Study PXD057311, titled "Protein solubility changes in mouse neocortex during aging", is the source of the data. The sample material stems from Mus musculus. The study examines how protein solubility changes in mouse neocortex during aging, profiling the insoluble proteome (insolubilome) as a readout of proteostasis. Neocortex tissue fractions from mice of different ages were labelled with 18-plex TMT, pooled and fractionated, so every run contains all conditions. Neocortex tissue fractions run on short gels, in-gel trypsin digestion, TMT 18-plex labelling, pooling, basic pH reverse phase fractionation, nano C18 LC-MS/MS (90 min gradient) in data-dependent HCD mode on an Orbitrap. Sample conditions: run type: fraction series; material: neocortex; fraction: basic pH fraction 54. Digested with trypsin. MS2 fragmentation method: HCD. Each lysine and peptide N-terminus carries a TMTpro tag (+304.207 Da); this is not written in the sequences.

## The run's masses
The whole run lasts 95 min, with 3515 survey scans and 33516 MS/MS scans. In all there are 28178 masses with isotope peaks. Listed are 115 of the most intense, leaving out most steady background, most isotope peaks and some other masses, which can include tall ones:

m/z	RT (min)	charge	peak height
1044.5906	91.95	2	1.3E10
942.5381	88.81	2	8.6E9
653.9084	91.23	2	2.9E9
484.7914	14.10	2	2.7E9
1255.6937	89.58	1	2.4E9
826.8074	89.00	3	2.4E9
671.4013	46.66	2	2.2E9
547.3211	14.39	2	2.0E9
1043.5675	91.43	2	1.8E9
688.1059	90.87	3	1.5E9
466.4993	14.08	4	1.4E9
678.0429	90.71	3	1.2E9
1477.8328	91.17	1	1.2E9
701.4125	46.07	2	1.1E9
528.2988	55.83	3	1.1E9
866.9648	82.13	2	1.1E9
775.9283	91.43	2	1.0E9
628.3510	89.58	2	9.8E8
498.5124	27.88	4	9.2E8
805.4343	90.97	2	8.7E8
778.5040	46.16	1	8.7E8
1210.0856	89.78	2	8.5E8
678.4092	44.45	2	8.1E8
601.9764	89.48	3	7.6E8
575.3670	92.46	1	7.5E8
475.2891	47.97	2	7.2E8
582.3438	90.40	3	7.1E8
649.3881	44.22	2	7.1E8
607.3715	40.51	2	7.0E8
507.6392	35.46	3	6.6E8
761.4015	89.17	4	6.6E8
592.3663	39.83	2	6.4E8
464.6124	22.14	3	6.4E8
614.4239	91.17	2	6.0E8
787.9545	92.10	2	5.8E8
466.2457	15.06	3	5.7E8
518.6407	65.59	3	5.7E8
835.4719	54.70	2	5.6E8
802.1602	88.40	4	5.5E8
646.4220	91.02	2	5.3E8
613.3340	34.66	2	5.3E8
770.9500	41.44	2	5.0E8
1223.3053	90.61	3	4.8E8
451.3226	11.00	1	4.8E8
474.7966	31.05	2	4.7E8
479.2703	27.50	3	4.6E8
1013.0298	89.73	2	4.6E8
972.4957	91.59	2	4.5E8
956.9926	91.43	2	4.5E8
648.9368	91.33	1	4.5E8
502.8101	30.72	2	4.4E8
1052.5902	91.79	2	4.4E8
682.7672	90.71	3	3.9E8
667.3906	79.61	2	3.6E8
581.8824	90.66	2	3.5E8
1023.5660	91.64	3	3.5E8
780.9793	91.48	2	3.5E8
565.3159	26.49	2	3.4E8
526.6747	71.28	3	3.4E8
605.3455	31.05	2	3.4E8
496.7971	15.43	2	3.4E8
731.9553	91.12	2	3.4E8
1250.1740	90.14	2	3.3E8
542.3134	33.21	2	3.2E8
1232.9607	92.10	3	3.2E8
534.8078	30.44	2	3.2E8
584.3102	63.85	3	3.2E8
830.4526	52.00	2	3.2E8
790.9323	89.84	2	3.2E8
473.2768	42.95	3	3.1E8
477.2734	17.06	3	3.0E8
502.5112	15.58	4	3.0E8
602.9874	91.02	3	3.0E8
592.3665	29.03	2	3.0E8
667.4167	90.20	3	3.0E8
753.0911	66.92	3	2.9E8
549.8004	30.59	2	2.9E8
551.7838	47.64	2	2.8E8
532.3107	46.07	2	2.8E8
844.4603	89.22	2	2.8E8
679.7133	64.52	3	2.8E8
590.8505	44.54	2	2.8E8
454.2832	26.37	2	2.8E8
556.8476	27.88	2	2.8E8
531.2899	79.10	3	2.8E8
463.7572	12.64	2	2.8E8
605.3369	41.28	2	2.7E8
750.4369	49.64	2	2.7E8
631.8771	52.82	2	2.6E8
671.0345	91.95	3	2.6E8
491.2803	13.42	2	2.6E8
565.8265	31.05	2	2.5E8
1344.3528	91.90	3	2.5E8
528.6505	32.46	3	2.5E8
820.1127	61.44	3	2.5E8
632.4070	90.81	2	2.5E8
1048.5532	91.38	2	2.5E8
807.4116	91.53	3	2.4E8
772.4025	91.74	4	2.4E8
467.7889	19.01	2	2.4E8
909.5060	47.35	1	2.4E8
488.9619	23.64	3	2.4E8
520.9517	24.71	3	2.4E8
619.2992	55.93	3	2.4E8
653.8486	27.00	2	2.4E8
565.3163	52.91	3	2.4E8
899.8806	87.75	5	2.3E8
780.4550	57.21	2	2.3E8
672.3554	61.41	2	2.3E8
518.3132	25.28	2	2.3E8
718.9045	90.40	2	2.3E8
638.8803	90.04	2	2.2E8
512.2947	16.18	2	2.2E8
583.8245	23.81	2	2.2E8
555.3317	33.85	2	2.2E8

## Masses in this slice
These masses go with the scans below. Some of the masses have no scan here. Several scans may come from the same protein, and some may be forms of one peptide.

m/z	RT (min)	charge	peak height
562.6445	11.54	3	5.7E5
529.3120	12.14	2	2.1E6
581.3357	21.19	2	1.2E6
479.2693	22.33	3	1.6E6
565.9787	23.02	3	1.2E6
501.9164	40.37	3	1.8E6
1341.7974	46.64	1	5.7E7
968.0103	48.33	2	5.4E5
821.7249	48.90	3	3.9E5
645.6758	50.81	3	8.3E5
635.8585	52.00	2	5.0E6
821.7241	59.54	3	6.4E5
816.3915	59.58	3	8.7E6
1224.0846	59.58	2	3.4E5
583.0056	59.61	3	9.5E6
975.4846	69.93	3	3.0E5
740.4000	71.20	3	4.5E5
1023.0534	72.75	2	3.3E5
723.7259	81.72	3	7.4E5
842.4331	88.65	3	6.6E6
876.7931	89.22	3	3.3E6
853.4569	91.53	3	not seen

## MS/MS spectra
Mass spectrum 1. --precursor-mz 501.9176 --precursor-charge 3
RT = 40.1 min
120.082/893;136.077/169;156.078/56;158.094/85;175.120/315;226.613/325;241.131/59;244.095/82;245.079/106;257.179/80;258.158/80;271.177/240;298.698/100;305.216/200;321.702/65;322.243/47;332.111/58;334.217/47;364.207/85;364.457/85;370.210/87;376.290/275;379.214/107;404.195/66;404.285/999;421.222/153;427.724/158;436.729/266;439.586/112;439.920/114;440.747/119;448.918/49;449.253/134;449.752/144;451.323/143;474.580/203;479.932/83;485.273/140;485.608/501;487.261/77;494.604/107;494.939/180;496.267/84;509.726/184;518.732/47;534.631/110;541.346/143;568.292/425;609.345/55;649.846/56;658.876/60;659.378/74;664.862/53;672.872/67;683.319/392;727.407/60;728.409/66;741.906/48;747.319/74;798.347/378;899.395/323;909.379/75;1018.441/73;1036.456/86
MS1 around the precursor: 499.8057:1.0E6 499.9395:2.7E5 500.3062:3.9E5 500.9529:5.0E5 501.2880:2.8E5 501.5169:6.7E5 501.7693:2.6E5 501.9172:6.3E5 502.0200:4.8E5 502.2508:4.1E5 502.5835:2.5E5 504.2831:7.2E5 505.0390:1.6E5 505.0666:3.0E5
Proposed peptide: VHTDDFYM[Oxidation]R, very strong, 99%
Source protein: Signal-induced proliferation-associated 1-like protein 1 (Sipa1l1, Q8C0T5)
Fragment assignments:
120.082  imm F
136.077  imm Y
158.094  y1-NH3+
175.120  y1+
258.158  y2-CH4SO+
271.177  b2++
305.216  tag ion
321.702  b3++
332.111  internal TDD
370.210  b4-H2O++
376.290  a1+
379.214  b4++
404.285  b1+
421.222  y3-CH4SO+
427.724  b5-H2O++
436.729  b5++
541.346  b2+
568.292  y4-CH4SO+
683.319  y5-CH4SO+
747.319  y5+
798.347  y6-CH4SO+
899.395  y7-CH4SO+
1036.456  y8-CH4SO+

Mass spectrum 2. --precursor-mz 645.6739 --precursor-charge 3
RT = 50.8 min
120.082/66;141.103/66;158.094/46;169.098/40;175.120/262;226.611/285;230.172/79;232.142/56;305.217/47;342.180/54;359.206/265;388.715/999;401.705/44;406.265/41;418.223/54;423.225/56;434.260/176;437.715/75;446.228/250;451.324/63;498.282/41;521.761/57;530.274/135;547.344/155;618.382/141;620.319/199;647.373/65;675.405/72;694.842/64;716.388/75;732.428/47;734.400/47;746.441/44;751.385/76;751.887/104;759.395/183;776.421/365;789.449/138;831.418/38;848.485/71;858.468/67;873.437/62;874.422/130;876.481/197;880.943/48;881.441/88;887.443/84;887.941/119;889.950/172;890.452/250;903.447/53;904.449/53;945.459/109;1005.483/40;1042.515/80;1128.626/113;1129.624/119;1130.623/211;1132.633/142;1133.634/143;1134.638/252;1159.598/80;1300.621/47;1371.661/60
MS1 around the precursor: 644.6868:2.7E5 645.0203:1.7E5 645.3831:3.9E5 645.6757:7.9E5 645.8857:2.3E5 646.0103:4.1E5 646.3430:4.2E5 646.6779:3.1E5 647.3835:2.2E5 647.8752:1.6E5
Proposed peptide: ELAGGGSPADGGFRPSR, very strong, 99%
Source protein: NAD kinase 2, mitochondrial (Nadk2, Q8C5H8)
Fragment assignments:
120.082  imm F
141.103  internal PA-CO
158.094  y1-NH3+
169.098  internal PA
175.120  y1+
305.217  tag ion
342.180  y3-NH3+
359.206  y3+
388.715  y7++
406.265  a1+
418.223  internal GGFR
434.260  b1+
437.715  y8-NH3++
446.228  y8++
498.282  y4-NH3+
521.761  y10-NH3++
530.274  y10++
547.344  b2+
618.382  b3+
675.405  b4+
694.842  y15++
732.428  b5+
751.385  y16++
751.887  y16++ iso1
759.395  y7-NH3+
776.421  y7+
789.449  b6+
848.485  a7+
858.468  b7-H2O+
873.437  y8-H2O+
874.422  y8-NH3+
876.481  b7+
945.459  y9-NH3+
1042.515  y10-NH3+
1159.598  b10+
1300.621  y14-NH3+
1371.661  y15-NH3+

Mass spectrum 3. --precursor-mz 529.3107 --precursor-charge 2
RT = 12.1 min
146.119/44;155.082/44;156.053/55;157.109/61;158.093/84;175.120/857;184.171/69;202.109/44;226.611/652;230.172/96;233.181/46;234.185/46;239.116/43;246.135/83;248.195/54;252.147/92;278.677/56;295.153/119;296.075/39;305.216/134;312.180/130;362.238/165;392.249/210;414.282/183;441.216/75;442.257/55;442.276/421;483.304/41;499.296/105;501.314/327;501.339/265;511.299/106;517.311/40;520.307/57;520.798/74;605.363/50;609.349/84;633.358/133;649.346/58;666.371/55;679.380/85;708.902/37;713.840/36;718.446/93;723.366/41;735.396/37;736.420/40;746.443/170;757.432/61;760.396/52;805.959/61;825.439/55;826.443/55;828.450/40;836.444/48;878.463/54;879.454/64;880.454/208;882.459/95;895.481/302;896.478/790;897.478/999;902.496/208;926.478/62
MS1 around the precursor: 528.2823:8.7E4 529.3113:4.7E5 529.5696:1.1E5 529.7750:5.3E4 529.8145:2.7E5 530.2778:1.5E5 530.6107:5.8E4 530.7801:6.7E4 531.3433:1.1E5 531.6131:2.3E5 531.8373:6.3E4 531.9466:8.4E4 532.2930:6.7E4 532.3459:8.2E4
Proposed peptide: SGPSLHR, strong, 95%
Source protein: Signal-induced proliferation-associated 1-like protein 1 (Sipa1l1, Q8C0T5)
Fragment assignments:
157.109  y1-H2O+
158.093  y1-NH3+
175.120  y1+
295.153  y2-NH3+
305.216  tag ion
312.180  y2+
392.249  b1+
442.257  b6++
520.307  p-H2O++
520.798  p-NH3++
605.363  a4+
609.349  y5+
633.358  b4+
649.346  y6-NH3+
666.371  y6+
718.446  a5+
746.443  b5+

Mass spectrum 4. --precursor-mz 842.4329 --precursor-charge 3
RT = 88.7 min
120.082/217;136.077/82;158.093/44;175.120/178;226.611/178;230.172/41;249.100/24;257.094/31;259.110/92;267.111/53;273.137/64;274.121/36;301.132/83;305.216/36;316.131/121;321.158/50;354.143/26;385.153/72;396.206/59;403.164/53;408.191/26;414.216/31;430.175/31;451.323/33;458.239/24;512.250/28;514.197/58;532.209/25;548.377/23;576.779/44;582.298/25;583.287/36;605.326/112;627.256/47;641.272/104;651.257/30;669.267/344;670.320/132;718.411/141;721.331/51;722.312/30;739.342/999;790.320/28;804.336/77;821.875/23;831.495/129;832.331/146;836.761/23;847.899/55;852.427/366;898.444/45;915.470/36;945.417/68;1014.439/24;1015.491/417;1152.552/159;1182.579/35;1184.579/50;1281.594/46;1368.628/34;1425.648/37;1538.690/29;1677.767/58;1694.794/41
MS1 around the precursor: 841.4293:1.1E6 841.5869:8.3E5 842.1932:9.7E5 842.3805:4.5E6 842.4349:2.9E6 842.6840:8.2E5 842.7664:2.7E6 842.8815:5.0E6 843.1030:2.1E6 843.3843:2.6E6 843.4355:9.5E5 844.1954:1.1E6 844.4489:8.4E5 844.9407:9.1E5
Proposed peptide: NGEIIPMSSEFTPETERQR, strong, 90%
Source protein: Protein phosphatase 1H (Ppm1h, Q3UYC0)
Fragment assignments:
120.082  imm F
158.093  y1-NH3+
175.120  y1+
305.216  tag ion
458.239  y7++
582.298  y9++
605.326  b3+
718.411  b4+
831.495  b5+
836.761  p-NH3+++
847.899  y14++
898.444  y7-NH3+
915.470  y7+
1677.767  y14-NH3+
1694.794  y14+

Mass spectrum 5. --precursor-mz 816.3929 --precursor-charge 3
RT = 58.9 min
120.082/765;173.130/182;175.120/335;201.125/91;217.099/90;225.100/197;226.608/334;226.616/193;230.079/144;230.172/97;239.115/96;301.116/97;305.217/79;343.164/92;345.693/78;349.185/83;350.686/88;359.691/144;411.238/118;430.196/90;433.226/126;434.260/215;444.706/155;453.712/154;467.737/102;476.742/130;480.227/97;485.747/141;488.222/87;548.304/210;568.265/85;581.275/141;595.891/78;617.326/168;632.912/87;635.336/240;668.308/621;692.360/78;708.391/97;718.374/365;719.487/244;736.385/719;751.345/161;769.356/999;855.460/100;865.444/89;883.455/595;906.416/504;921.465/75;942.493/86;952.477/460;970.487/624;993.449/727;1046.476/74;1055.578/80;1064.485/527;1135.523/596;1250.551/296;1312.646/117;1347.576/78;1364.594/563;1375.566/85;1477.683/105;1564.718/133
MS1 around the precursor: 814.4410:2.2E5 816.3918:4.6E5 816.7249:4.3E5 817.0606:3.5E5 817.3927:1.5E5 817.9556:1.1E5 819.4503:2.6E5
Proposed peptide: ENSTFSINDAASHTSTMSSR, very strong, 99%
Source protein: Signal-induced proliferation-associated 1-like protein 1 (Sipa1l1, Q8C0T5)
Fragment assignments:
120.082  imm F
173.130  internal SI-CO
175.120  y1+
201.125  internal SI
225.100  internal SH
230.079  internal ND
239.115  internal HT
301.116  internal NDA
305.217  tag ion
343.164  internal IND
349.185  y3+
430.196  internal SIND
434.260  b1+
444.706  y8-H2O++
453.712  y8++
480.227  y4+
488.222  y9-H2O++
548.304  b2+
568.265  y11++
581.275  y5+
617.326  b3-H2O+
635.336  b3+
668.308  y6+
708.391  a4+
718.374  b4-H2O+
736.385  b4+
751.345  y7-H2O+
769.356  y7+
855.460  a5+
865.444  b5-H2O+
883.455  b5+
906.416  y8+
942.493  a6+
952.477  b6-H2O+
970.487  b6+
993.449  y9+
1046.476  y10-H2O+
1064.485  y10+
1135.523  y11+
1250.551  y12+
1312.646  b9+
1347.576  y13-NH3+
1364.594  y13+
1477.683  y14+
1564.718  y15+

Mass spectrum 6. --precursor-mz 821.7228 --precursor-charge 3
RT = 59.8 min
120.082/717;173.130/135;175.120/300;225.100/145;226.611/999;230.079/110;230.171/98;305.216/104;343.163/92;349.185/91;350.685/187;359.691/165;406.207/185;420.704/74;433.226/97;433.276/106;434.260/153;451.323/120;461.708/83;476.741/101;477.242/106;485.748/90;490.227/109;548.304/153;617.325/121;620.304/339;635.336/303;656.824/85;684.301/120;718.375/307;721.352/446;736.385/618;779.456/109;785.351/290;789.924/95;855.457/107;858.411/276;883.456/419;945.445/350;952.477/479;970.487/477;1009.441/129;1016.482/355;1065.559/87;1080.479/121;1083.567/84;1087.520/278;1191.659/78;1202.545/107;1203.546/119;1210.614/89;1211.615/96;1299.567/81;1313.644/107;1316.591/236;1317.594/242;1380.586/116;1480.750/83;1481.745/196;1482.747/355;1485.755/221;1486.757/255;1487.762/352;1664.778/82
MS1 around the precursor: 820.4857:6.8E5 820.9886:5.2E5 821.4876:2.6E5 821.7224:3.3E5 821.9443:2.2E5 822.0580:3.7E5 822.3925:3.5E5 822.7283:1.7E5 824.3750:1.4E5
Against scan 5, this peptide measures about 15.99 Da heavier. The peaks in common include that scan's b1+, b2+, b3+, b4+, b5+, b6+, y1+ and y3+. Shifted by that mass, divided by the ion's charge: that scan's y6+ to 684.301, y7+ to 785.351, y8++ to 461.708, y9+ to 1009.441, y10+ to 1080.479.
Proposed peptide: ENSTFSINDAASHTSTM[Oxidation]SSR, very strong, 99%
Source protein: Signal-induced proliferation-associated 1-like protein 1 (Sipa1l1, Q8C0T5)
Fragment assignments:
120.082  imm F
175.120  y1+
305.216  tag ion
343.163  internal IND
349.185  y3+
434.260  b1+
461.708  y8++
548.304  b2+
617.325  b3-H2O+
620.304  y6-CH4SO+
635.336  b3+
684.301  y6+
718.375  b4-H2O+
721.352  y7-CH4SO+
736.385  b4+
785.351  y7+
855.457  a5+
858.411  y8-CH4SO+
883.456  b5+
945.445  y9-CH4SO+
952.477  b6-H2O+
970.487  b6+
1009.441  y9+
1016.482  y10-CH4SO+
1065.559  b7-H2O+
1080.479  y10+
1083.567  b7+
1087.520  y11-CH4SO+
1202.545  y12-CH4SO+
1203.546  y12-CH4SO+ iso1
1316.591  y13-CH4SO+
1317.594  y13-CH4SO+ iso1
1380.586  y13+

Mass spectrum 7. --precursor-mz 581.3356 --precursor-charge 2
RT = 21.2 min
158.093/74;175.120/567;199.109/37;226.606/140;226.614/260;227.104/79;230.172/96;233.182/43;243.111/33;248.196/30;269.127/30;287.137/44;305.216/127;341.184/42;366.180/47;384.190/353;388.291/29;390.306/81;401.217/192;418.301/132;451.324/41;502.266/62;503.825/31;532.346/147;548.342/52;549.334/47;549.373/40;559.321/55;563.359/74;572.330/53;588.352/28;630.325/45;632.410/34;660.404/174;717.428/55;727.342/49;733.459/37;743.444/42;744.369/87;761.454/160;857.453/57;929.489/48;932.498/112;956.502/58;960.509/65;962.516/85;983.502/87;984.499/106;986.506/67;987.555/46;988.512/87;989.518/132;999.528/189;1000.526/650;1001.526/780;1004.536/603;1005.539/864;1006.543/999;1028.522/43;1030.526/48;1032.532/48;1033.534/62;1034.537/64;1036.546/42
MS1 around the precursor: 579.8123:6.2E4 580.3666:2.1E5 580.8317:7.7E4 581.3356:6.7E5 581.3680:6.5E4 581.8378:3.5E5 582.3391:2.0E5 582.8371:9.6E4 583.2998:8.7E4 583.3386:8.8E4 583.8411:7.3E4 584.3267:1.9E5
Proposed peptide: LNQTPER, very strong, 99%
Source protein: Myotubularin-related protein 13 (Sbf2, E9PXF8)
Fragment assignments:
158.093  y1-NH3+
175.120  y1+
287.137  y2-NH3+
305.216  tag ion
384.190  y3-NH3+
390.306  a1+
401.217  y3+
418.301  b1+
502.266  y4+
532.346  b2+
572.330  p-H2O++
630.325  y5+
632.410  a3+
660.404  b3+
727.342  y6-NH3+
733.459  a4+
743.444  b4-H2O+
744.369  y6+
761.454  b4+
987.555  b6+

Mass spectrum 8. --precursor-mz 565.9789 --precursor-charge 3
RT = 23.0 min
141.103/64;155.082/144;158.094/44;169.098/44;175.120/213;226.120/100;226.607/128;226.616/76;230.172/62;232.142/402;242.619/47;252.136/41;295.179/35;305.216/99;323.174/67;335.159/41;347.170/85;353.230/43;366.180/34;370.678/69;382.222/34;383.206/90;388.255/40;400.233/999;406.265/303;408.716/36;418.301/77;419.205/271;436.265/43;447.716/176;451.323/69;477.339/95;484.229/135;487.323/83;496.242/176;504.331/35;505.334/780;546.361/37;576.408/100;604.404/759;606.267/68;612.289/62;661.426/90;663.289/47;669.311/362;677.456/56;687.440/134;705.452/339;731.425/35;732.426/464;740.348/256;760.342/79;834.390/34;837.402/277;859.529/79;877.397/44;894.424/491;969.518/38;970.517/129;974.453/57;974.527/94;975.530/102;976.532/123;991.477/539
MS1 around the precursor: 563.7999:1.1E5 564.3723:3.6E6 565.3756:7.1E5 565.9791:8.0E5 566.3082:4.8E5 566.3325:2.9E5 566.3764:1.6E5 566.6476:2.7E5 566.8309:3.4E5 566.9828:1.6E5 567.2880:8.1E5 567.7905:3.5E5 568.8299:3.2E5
Proposed peptide: TVVTPGPAGQHDGR, very strong, 99%
Source protein: Gap junction gamma-2 protein (Gjc2, Q8BQU6)
Fragment assignments:
141.103  internal PA-CO
155.082  internal PG
158.094  y1-NH3+
169.098  internal PA
175.120  y1+
226.120  internal GPA
232.142  y2+
242.619  y4++
252.136  internal PGP
305.216  tag ion
323.174  internal PGPA
335.159  y6++
347.170  y3+
370.678  y7++
406.265  b1+
419.205  y8++
447.716  y9++
477.339  a2+
484.229  y4+
487.323  b2-H2O+
496.242  y10++
505.334  b2+
576.408  a3+
604.404  b3+
606.267  internal PAGQHD
612.289  y5+
669.311  y6+
677.456  a4+
687.440  b4-H2O+
705.452  b4+
740.348  y7+
837.402  y8+
859.529  b6+
877.397  y9-NH3+
894.424  y9+
974.453  y10-NH3+
991.477  y10+

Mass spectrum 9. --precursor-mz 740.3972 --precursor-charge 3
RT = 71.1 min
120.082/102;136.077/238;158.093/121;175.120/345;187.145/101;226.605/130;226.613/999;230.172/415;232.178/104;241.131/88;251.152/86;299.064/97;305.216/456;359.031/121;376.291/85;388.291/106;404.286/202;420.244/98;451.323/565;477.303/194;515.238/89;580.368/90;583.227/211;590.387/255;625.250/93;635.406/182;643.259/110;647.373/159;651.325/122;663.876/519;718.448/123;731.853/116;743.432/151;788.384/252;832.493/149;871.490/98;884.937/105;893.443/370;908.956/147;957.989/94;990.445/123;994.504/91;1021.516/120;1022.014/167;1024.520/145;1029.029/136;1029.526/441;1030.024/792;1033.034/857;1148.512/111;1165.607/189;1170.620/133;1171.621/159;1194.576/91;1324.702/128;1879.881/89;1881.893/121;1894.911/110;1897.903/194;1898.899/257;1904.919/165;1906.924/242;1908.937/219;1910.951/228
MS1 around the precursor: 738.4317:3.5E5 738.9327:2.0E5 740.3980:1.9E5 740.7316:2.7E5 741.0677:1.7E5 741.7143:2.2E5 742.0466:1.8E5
Proposed peptide: VNEMDGERLQYEK, very strong, 99%
Source protein: Liprin-beta-1 (Ppfibp1, Q8C8U0)
Fragment assignments:
136.077  imm Y
305.216  tag ion
376.291  a1+
404.286  b1+
451.323  y1+
580.368  y2+
647.373  b3+
663.876  y8++
743.432  y3+
871.490  y4+
884.937  b12++
893.443  b5+

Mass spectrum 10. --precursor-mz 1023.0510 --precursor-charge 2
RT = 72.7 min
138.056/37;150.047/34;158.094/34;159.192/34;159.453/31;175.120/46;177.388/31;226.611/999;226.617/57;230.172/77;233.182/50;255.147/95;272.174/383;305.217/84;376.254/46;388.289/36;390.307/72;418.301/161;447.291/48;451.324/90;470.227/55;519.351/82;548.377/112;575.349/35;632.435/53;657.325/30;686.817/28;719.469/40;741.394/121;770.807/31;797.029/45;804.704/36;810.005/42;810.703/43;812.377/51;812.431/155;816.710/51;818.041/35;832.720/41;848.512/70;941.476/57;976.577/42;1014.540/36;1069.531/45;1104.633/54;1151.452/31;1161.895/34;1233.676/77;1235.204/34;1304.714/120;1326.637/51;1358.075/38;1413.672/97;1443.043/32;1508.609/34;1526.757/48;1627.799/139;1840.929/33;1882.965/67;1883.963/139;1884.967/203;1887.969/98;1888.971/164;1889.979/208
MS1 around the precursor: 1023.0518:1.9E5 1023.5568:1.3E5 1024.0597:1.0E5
Proposed peptide: LTLSEQQEAPATAEPR, very strong, 99%
Source protein: Rho GTPase-activating protein SYDE1 (Syde1, Q9DBZ9)
Fragment assignments:
158.094  y1-NH3+
175.120  y1+
255.147  y2-NH3+
272.174  y2+
305.217  tag ion
390.307  a1+
418.301  b1+
470.227  internal PATAE
519.351  b2+
632.435  b3+
719.469  b4+
741.394  y7+
812.431  y8+
848.512  b5+
941.476  y9+
976.577  b6+
1014.540  p-NH3++
1069.531  y10+
1104.633  b7+
1233.676  b8+
1304.714  b9+
1326.637  y12+
1413.672  y13+
1526.757  y14+
1627.799  y15+

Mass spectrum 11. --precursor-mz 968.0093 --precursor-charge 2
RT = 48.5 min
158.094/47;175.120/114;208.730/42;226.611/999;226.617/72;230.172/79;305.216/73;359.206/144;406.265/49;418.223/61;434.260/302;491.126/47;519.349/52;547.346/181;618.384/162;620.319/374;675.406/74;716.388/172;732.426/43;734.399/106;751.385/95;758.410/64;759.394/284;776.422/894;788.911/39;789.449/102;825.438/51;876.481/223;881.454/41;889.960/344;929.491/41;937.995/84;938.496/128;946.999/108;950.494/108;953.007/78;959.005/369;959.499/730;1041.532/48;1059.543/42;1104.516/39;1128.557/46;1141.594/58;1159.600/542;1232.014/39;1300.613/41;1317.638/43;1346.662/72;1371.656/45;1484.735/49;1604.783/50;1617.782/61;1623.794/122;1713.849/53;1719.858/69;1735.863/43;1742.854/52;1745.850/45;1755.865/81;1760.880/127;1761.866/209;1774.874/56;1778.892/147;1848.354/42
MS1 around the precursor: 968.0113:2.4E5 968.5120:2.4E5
The same neutral mass as scan 2, at another charge, but 2 min earlier. Recurring here: that scan's b5+, b6+, b7+, b10+, y1+, y3+, y7+ and y16++.
Proposed peptide: ELAGGGSPADGGFRPSR, very strong, 99%
Source protein: NAD kinase 2, mitochondrial (Nadk2, Q8C5H8)
Fragment assignments:
158.094  y1-NH3+
175.120  y1+
305.216  tag ion
359.206  y3+
406.265  a1+
418.223  internal GGFR
434.260  b1+
519.349  a2+
547.346  b2+
618.384  b3+
675.406  b4+
732.426  b5+
751.385  y16++
758.410  y7-H2O+
759.394  y7-NH3+
776.422  y7+
788.911  b14++
789.449  b6+
876.481  b7+
959.005  p-H2O++
959.499  p-NH3++
1041.532  y10-H2O+
1059.543  y10+
1128.557  y11-H2O+
1141.594  b10-H2O+
1159.600  b10+
1300.613  y14-NH3+
1317.638  y14+
1371.656  y15-NH3+
1484.735  y16-NH3+

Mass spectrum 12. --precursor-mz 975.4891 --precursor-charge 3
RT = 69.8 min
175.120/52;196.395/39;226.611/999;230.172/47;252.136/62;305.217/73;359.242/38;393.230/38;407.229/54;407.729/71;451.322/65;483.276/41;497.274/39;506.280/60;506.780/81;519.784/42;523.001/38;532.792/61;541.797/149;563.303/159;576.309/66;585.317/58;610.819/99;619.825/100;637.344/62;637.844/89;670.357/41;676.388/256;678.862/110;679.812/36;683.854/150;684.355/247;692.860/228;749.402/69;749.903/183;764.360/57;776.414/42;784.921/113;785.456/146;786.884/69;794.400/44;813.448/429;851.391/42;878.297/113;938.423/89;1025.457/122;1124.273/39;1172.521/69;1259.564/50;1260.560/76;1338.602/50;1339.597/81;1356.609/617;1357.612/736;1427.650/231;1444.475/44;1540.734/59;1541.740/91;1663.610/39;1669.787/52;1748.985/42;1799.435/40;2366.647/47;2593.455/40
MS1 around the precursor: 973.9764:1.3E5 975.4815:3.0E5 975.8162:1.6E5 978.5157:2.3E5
Proposed peptide: EELHPTASSQLAPSFSSSSSSSSGPR, very strong, 99%
Source protein: Signal-induced proliferation-associated 1-like protein 1 (Sipa1l1, Q8C0T5)
Fragment assignments:
175.120  y1+
252.136  y5++
305.217  tag ion
407.229  b4++
497.274  b6-H2O++
506.280  b6++
532.792  b7-H2O++
541.797  b7++
563.303  b2+
576.309  b8-H2O++
585.317  b8++
619.825  b9-H2O++
676.388  b3+
683.854  b10-H2O++
684.355  b10-H2O++ iso1
692.860  b10++
749.402  b11++
764.360  y8+
776.414  b12-NH3++
784.921  b12++
785.456  a4+
813.448  b4+
851.391  y9+
938.423  y10+
1025.457  y11+
1172.521  y12+
1259.564  y13+
1260.560  y13+ iso1
1338.602  y14-H2O+
1356.609  y14+
1357.612  y14+ iso1
1427.650  y15+
1540.734  y16+
1541.740  y16+ iso1

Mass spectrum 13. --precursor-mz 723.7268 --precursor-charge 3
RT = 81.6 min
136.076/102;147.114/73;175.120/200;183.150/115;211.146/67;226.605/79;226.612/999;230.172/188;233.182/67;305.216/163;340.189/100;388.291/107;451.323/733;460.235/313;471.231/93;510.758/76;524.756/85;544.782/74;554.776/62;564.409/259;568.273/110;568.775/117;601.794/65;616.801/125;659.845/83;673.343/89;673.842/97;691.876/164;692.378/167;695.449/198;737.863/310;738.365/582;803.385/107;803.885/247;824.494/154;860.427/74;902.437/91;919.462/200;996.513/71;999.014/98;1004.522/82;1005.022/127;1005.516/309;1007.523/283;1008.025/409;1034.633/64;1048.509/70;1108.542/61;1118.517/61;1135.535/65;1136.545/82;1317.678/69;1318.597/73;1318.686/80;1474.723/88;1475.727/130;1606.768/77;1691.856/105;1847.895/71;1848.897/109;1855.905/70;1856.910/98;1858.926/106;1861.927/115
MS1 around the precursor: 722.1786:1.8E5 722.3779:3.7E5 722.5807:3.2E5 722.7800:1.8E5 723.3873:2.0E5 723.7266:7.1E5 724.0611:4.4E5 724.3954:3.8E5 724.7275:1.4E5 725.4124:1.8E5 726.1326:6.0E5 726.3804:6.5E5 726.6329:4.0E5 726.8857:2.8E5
Proposed peptide: GDRGNDESPIEMIK, very strong, 99%
Source protein: WD repeat-containing protein 11 (Wdr11, Q8K1X1)
Fragment assignments:
305.216  tag ion
340.189  internal PIE
451.323  y1+
460.235  b6++
471.231  internal PIEM
524.756  b7++
564.409  y2+
568.273  b8++
568.775  b8++ iso1
616.801  b9++
673.343  b10++
673.842  b10++ iso1
695.449  y3+
737.863  b11++
803.385  b12++
824.494  y4+
902.437  b6-NH3+
919.462  b6+
1034.633  y6+
1048.509  b7+
1118.517  b8-NH3+
1135.535  b8+
1136.545  b8+ iso1
1474.723  b11+
1475.727  b11+ iso1

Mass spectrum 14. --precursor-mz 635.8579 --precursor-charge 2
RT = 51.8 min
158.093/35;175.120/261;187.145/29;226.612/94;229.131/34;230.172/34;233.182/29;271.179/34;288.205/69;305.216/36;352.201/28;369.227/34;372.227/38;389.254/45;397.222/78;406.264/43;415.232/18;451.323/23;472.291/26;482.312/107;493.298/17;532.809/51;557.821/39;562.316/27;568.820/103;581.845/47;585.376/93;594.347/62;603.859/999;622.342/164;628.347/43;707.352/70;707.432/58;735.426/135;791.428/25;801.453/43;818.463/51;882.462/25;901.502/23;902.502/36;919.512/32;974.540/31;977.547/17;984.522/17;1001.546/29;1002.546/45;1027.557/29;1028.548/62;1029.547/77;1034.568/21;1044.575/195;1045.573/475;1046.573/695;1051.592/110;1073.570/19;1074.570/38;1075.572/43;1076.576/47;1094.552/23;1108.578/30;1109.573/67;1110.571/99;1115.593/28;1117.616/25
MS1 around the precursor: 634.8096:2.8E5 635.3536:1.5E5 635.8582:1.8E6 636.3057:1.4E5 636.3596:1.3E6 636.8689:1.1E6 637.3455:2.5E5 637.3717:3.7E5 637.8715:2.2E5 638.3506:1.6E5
Proposed peptide: TSELM[Oxidation]TLR, very strong, 99%
Source protein: Signal-induced proliferation-associated 1-like protein 1 (Sipa1l1, Q8C0T5)
Fragment assignments:
158.093  y1-NH3+
175.120  y1+
271.179  y2-NH3+
288.205  y2+
305.216  tag ion
372.227  y3-NH3+
389.254  y3+
406.264  b1+
472.291  y4-CH4SO+
493.298  b2+
585.376  y5-CH4SO+
594.347  a3+
603.859  p-CH4SO++
622.342  b3+
707.432  a4+
735.426  b4+
801.453  y7-CH4SO+
818.463  b5-CH4SO+
882.462  b5+
919.512  b6-CH4SO+

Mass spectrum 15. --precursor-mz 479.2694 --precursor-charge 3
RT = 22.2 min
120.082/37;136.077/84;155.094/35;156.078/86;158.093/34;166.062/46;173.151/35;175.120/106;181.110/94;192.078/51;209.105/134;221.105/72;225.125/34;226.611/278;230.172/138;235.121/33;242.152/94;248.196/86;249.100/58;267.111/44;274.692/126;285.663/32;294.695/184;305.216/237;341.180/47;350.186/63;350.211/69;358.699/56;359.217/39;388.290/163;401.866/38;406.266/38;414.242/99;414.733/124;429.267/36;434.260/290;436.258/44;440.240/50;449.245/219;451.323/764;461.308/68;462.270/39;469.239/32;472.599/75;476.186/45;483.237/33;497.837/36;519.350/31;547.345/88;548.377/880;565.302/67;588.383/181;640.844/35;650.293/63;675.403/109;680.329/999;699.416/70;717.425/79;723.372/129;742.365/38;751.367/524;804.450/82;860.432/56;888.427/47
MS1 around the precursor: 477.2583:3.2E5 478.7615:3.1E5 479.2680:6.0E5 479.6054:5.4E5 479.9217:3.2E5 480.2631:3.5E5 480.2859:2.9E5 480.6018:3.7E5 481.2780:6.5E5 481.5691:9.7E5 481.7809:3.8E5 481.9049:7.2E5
Proposed peptide: EMDAHPK, very strong, 99%
Source protein: LIM domain-containing protein 1 (Limd1, Q9QXD8)
Fragment assignments:
181.110  internal AH-CO
209.105  internal AH
235.121  internal HP
274.692  y2++
305.216  tag ion
406.266  a1+
434.260  b1+
436.258  y5++
451.323  y1+
548.377  y2+
565.302  b2+
680.329  b3+
723.372  a4+
751.367  b4+
860.432  a5+
888.427  b5+

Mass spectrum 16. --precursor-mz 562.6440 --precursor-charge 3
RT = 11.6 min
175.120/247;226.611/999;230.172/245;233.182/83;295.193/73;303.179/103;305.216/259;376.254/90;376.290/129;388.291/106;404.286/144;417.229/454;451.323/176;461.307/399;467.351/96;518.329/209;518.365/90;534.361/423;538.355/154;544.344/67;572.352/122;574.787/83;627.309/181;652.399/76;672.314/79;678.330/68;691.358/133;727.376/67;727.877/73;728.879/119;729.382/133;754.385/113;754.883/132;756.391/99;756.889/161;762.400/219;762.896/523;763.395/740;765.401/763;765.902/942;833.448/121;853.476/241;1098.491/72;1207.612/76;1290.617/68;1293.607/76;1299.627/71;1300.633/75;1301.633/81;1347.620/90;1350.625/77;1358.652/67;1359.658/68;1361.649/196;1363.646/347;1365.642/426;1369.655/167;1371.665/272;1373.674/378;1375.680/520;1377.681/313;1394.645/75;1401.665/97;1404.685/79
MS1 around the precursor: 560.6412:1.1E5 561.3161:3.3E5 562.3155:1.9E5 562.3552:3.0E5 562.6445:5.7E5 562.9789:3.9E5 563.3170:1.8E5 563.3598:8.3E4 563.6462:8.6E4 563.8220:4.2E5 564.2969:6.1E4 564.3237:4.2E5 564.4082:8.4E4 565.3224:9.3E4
Proposed peptide: AGREDSGGNSK, strong, 90%
Source protein: Kazrin (Kazn, Q69ZS8)
Fragment assignments:
295.193  b3++
305.216  tag ion
376.254  b1+
417.229  b5++
451.323  y1+
538.355  y2+
572.352  b3-NH3+
574.787  b9++
652.399  y3+
833.448  b5+
853.476  y6+

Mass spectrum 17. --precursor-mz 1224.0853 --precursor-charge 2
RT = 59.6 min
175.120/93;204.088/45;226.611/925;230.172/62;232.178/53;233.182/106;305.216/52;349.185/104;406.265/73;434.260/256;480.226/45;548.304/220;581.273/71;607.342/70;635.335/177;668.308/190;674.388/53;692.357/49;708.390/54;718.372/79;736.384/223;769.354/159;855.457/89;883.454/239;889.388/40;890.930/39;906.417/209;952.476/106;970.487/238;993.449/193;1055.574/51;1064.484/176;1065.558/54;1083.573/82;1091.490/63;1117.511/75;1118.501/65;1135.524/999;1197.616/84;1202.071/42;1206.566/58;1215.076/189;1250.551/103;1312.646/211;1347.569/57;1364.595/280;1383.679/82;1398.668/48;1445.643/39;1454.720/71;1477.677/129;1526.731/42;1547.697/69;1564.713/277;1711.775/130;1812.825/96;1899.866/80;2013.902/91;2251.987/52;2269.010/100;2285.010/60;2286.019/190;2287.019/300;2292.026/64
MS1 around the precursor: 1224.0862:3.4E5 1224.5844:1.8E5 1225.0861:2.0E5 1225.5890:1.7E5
The same neutral mass as scan 5, at another charge. Recurring here: that scan's y8+, y9+, y10+, y11+, y12+, y13+, y14+ and y15+.
Proposed peptide: ENSTFSINDAASHTSTMSSR, very strong, 99%
Source protein: Signal-induced proliferation-associated 1-like protein 1 (Sipa1l1, Q8C0T5)
Fragment assignments:
175.120  y1+
305.216  tag ion
349.185  y3+
406.265  a1+
434.260  b1+
480.226  y4+
548.304  b2+
581.273  y5+
607.342  a3+
635.335  b3+
668.308  y6+
708.390  a4+
718.372  b4-H2O+
736.384  b4+
769.354  y7+
855.457  a5+
883.454  b5+
889.388  y8-NH3+
906.417  y8+
952.476  b6-H2O+
970.487  b6+
993.449  y9+
1055.574  a7+
1064.484  y10+
1065.558  b7-H2O+
1083.573  b7+
1117.511  y11-H2O+
1118.501  y11-NH3+
1135.524  y11+
1197.616  b8+
1215.076  p-H2O++
1250.551  y12+
1312.646  b9+
1347.569  y13-NH3+
1364.595  y13+
1383.679  b10+
1454.720  b11+
1477.677  y14+
1547.697  y15-NH3+
1564.713  y15+
1711.775  y16+
1812.825  y17+
1899.866  y18+
2013.902  y19+

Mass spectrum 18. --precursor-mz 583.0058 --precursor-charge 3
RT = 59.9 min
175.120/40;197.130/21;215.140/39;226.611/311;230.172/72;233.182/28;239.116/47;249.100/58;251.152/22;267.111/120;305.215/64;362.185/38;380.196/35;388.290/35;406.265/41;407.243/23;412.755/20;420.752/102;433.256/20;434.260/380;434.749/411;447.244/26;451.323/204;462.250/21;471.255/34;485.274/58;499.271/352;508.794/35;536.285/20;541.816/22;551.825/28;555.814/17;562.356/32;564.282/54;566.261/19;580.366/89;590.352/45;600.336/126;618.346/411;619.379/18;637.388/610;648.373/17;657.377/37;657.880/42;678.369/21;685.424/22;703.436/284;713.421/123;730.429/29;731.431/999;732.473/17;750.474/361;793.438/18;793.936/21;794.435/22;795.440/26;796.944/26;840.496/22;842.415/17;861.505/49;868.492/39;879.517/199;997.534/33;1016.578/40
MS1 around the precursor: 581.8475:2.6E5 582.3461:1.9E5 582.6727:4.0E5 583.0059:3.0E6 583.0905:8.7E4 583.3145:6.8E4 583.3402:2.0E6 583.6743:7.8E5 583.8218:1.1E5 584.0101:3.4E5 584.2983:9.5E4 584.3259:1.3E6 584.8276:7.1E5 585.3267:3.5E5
Proposed peptide: EPSLHEIGEK, very strong, 99%
Source protein: Fibroblast growth factor 12 (Fgf12, P61329)
Fragment assignments:
239.116  internal HE-CO
249.100  internal HE-H2O
251.152  internal LH
267.111  internal HE
305.215  tag ion
362.185  internal LHE-H2O
380.196  internal LHE
406.265  a1+
434.260  b1+
434.749  b5++
451.323  y1+
499.271  b6++
508.794  y6++
555.814  b7++
562.356  y2-H2O+
564.282  internal PSLHE
580.366  y2+
590.352  a3+
600.336  b3-H2O+
618.346  b3+
619.379  y3-H2O+
637.388  y3+
648.373  y9-H2O++
657.377  y9++
657.880  y9++ iso1
703.436  a4+
713.421  b4-H2O+
731.431  b4+
750.474  y4+
840.496  a5+
861.505  y5-H2O+
868.492  b5+
879.517  y5+
997.534  b6+
1016.578  y6+

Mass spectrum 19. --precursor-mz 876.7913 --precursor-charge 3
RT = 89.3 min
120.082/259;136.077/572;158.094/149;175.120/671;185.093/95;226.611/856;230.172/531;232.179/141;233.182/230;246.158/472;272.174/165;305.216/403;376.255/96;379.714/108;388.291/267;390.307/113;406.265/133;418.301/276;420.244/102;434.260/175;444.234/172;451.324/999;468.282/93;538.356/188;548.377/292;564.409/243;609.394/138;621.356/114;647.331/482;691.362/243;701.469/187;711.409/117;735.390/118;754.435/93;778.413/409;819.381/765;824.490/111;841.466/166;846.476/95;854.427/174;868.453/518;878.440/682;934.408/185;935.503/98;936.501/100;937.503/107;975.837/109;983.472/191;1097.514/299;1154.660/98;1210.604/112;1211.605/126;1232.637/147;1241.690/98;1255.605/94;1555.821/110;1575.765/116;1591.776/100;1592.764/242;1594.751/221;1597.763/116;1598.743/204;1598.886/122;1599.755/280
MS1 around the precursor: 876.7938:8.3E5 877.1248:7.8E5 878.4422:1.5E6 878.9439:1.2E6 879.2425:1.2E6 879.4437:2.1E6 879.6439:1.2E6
Proposed peptide: AEEGYENLLSPSDM[Oxidation]AHIK, very strong, 99%
Source protein: Alpha-2-macroglobulin receptor-associated protein (Lrpap1, P55302)
Fragment assignments:
136.077  imm Y
305.216  tag ion
376.255  b1+
451.324  y1+
564.409  y2+
691.362  b4+
701.469  y3+
854.427  b5+
983.472  b6+
1097.514  b7+
1154.660  y8-CH4SO+
1210.604  b8+
1211.605  b8+ iso1
1241.690  y9-CH4SO+

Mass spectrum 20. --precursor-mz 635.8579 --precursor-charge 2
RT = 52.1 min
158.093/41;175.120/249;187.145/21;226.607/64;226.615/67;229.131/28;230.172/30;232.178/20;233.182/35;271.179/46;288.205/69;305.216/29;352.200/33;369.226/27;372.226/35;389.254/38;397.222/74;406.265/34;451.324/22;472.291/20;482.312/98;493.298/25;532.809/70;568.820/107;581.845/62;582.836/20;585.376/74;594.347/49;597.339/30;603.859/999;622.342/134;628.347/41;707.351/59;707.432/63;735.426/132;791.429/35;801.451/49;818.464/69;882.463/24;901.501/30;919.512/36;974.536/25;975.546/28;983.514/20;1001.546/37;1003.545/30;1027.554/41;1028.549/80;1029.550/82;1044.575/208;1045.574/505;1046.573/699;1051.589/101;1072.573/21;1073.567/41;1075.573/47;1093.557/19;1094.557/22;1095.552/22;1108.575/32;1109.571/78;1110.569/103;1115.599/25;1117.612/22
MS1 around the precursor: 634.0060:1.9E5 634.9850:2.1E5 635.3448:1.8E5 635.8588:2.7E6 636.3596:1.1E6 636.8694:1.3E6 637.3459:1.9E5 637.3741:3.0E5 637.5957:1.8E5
The same precursor as scan 14 and at about the same time. Shared peaks include scan 14's b1+, b2+, b3+, b4+, b5+, y1+, y2+ and y3+.
Proposed peptide: TSELM[Oxidation]TLR, very strong, 99%
Source protein: Signal-induced proliferation-associated 1-like protein 1 (Sipa1l1, Q8C0T5)
Fragment assignments:
158.093  y1-NH3+
175.120  y1+
271.179  y2-NH3+
288.205  y2+
305.216  tag ion
372.226  y3-NH3+
389.254  y3+
406.265  b1+
472.291  y4-CH4SO+
493.298  b2+
585.376  y5-CH4SO+
594.347  a3+
603.859  p-CH4SO++
622.342  b3+
707.432  a4+
735.426  b4+
801.451  y7-CH4SO+
818.464  b5-CH4SO+
882.463  b5+
919.512  b6-CH4SO+
983.514  b6+

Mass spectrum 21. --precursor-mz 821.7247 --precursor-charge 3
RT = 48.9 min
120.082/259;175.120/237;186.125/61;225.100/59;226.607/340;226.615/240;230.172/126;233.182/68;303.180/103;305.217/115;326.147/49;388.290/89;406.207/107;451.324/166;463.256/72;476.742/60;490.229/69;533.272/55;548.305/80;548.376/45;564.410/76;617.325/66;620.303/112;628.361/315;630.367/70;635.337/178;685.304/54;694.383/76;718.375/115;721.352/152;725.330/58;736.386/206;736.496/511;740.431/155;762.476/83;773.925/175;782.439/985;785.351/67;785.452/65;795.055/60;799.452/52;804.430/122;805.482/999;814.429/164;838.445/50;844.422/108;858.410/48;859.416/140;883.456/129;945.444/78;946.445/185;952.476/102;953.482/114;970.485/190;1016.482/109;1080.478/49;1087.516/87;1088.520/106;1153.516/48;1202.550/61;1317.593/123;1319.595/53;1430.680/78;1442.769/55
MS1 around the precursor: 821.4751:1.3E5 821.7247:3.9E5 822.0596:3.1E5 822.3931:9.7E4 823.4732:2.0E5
Same precursor as scan 6, but 11 min earlier. The peaks in common include that scan's b2+, b3+, b4+, b5+, b6+, y1+, y7+ and y10+.
Proposed peptide: ENSTFSINDAASHTSTM[Oxidation]SSR, strong, 90%
Source protein: Signal-induced proliferation-associated 1-like protein 1 (Sipa1l1, Q8C0T5)
Fragment assignments:
120.082  imm F
175.120  y1+
305.217  tag ion
533.272  y5-CH4SO+
548.305  b2+
617.325  b3-H2O+
620.303  y6-CH4SO+
635.337  b3+
718.375  b4-H2O+
721.352  y7-CH4SO+
736.386  b4+
785.351  y7+
858.410  y8-CH4SO+
883.456  b5+
945.444  y9-CH4SO+
952.476  b6-H2O+
953.482  b6-H2O+ iso1
970.485  b6+
1016.482  y10-CH4SO+
1080.478  y10+
1087.516  y11-CH4SO+
1088.520  y11-CH4SO+ iso1
1202.550  y12-CH4SO+

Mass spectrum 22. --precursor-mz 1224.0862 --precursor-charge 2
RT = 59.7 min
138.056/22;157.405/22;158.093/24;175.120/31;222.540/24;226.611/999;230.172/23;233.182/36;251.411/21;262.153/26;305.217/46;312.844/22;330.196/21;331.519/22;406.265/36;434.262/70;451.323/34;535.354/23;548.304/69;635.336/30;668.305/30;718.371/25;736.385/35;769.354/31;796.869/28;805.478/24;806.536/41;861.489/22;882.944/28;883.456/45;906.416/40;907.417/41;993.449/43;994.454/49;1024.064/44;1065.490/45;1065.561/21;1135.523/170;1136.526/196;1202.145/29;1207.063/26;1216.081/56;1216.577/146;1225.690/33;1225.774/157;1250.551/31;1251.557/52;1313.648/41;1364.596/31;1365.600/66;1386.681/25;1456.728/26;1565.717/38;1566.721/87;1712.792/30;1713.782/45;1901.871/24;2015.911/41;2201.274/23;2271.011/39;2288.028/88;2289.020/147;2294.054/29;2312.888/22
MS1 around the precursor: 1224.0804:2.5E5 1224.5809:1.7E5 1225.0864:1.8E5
The same neutral mass as scan 5, at another charge. The peaks in common include scan 5's y1+, y6+, y7+, y8+, y9+, y11+, y12+ and y13+.
Proposed peptide: ENSTFSINDAASHTSTMSSR, very strong, 99%
Source protein: Signal-induced proliferation-associated 1-like protein 1 (Sipa1l1, Q8C0T5)
Fragment assignments:
158.093  y1-NH3+
175.120  y1+
262.153  y2+
305.217  tag ion
406.265  a1+
434.262  b1+
548.304  b2+
635.336  b3+
668.305  y6+
718.371  b4-H2O+
736.385  b4+
769.354  y7+
883.456  b5+
906.416  y8+
907.417  y8+ iso1
993.449  y9+
994.454  y9+ iso1
1065.561  b7-H2O+
1135.523  y11+
1136.526  y11+ iso1
1250.551  y12+
1364.596  y13+

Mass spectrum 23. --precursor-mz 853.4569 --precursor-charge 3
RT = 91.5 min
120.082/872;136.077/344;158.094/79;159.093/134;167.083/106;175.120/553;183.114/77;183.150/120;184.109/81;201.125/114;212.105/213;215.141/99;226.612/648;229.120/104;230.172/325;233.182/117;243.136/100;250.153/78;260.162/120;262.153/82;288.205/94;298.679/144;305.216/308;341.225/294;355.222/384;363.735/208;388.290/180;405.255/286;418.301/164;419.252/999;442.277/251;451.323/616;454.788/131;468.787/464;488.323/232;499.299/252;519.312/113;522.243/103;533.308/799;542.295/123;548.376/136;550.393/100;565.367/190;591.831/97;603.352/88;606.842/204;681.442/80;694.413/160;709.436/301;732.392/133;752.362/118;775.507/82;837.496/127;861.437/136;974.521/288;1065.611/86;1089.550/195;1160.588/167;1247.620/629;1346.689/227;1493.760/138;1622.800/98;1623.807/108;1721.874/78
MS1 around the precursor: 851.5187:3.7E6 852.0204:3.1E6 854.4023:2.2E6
Proposed peptide: HGPIQVEFVSADLEEDIISR, very strong, 99%
Source protein: Receptor-type tyrosine-protein phosphatase mu (Ptprm, P28828)
Fragment assignments:
120.082  imm F
158.094  y1-NH3+
175.120  y1+
183.114  internal IS-H2O
201.125  internal IS
215.141  internal LE-CO
229.120  internal VE
243.136  internal LE
250.153  b2++
262.153  y2+
298.679  b3++
305.216  tag ion
355.222  b4++
419.252  b5++
442.277  b1+
468.787  b6++
488.323  y4+
499.299  b2+
533.308  b7++
603.352  y5+
606.842  b8++
681.442  a4+
709.436  b4+
732.392  y6+
837.496  b5+
861.437  y7+
974.521  y8+
1065.611  b7+
1089.550  y9+
1160.588  y10+
1247.620  y11+
1346.689  y12+
1493.760  y13+
1622.800  y14+
1623.807  y14+ iso1
1721.874  y15+

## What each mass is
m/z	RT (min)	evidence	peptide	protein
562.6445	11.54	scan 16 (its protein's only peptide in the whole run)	AGREDSGGNSK	Kazn (rests on one peptide)
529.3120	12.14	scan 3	SGPSLHR	Sipa1l1
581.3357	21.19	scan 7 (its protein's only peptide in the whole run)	LNQTPER	Sbf2 (rests on one peptide)
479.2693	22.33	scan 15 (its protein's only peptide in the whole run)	EMDAHPK	Limd1 (rests on one peptide)
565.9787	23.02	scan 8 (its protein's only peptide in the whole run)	TVVTPGPAGQHDGR	Gjc2 (rests on one peptide)
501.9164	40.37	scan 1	VHTDDFYM[Oxidation]R	Sipa1l1
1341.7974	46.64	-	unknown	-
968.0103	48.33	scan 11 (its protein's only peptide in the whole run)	ELAGGGSPADGGFRPSR	Nadk2 (rests on one peptide)
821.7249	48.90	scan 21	ENSTFSINDAASHTSTM[Oxidation]SSR	Sipa1l1
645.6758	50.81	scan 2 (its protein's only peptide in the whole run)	ELAGGGSPADGGFRPSR	Nadk2 (rests on one peptide)
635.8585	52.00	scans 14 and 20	TSELM[Oxidation]TLR	Sipa1l1
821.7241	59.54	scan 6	ENSTFSINDAASHTSTM[Oxidation]SSR	Sipa1l1
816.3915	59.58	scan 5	ENSTFSINDAASHTSTMSSR	Sipa1l1
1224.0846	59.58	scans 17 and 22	ENSTFSINDAASHTSTMSSR	Sipa1l1
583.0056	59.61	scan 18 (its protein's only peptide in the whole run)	EPSLHEIGEK	Fgf12 (rests on one peptide)
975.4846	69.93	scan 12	EELHPTASSQLAPSFSSSSSSSSGPR	Sipa1l1
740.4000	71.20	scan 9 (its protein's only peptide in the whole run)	VNEMDGERLQYEK	Ppfibp1 (rests on one peptide)
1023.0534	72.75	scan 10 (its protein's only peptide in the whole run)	LTLSEQQEAPATAEPR	Syde1 (rests on one peptide)
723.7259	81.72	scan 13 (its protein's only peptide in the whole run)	GDRGNDESPIEMIK	Wdr11 (rests on one peptide)
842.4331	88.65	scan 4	NGEIIPMSSEFTPETERQR	Ppm1h
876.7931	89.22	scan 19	AEEGYENLLSPSDM[Oxidation]AHIK	Lrpap1
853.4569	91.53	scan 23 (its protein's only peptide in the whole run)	HGPIQVEFVSADLEEDIISR	Ptprm (rests on one peptide)

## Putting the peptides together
- Scans 1, 3, 5, 6, 12, 14, 17, 20, 21 and 22: 5 peptides of Signal-induced proliferation-associated 1-like protein 1 (Sipa1l1, Q8C0T5). These scans cover residues 29-37, 198-204, 541-548, 1389-1408 and 1425-1450 of its 1782 residues.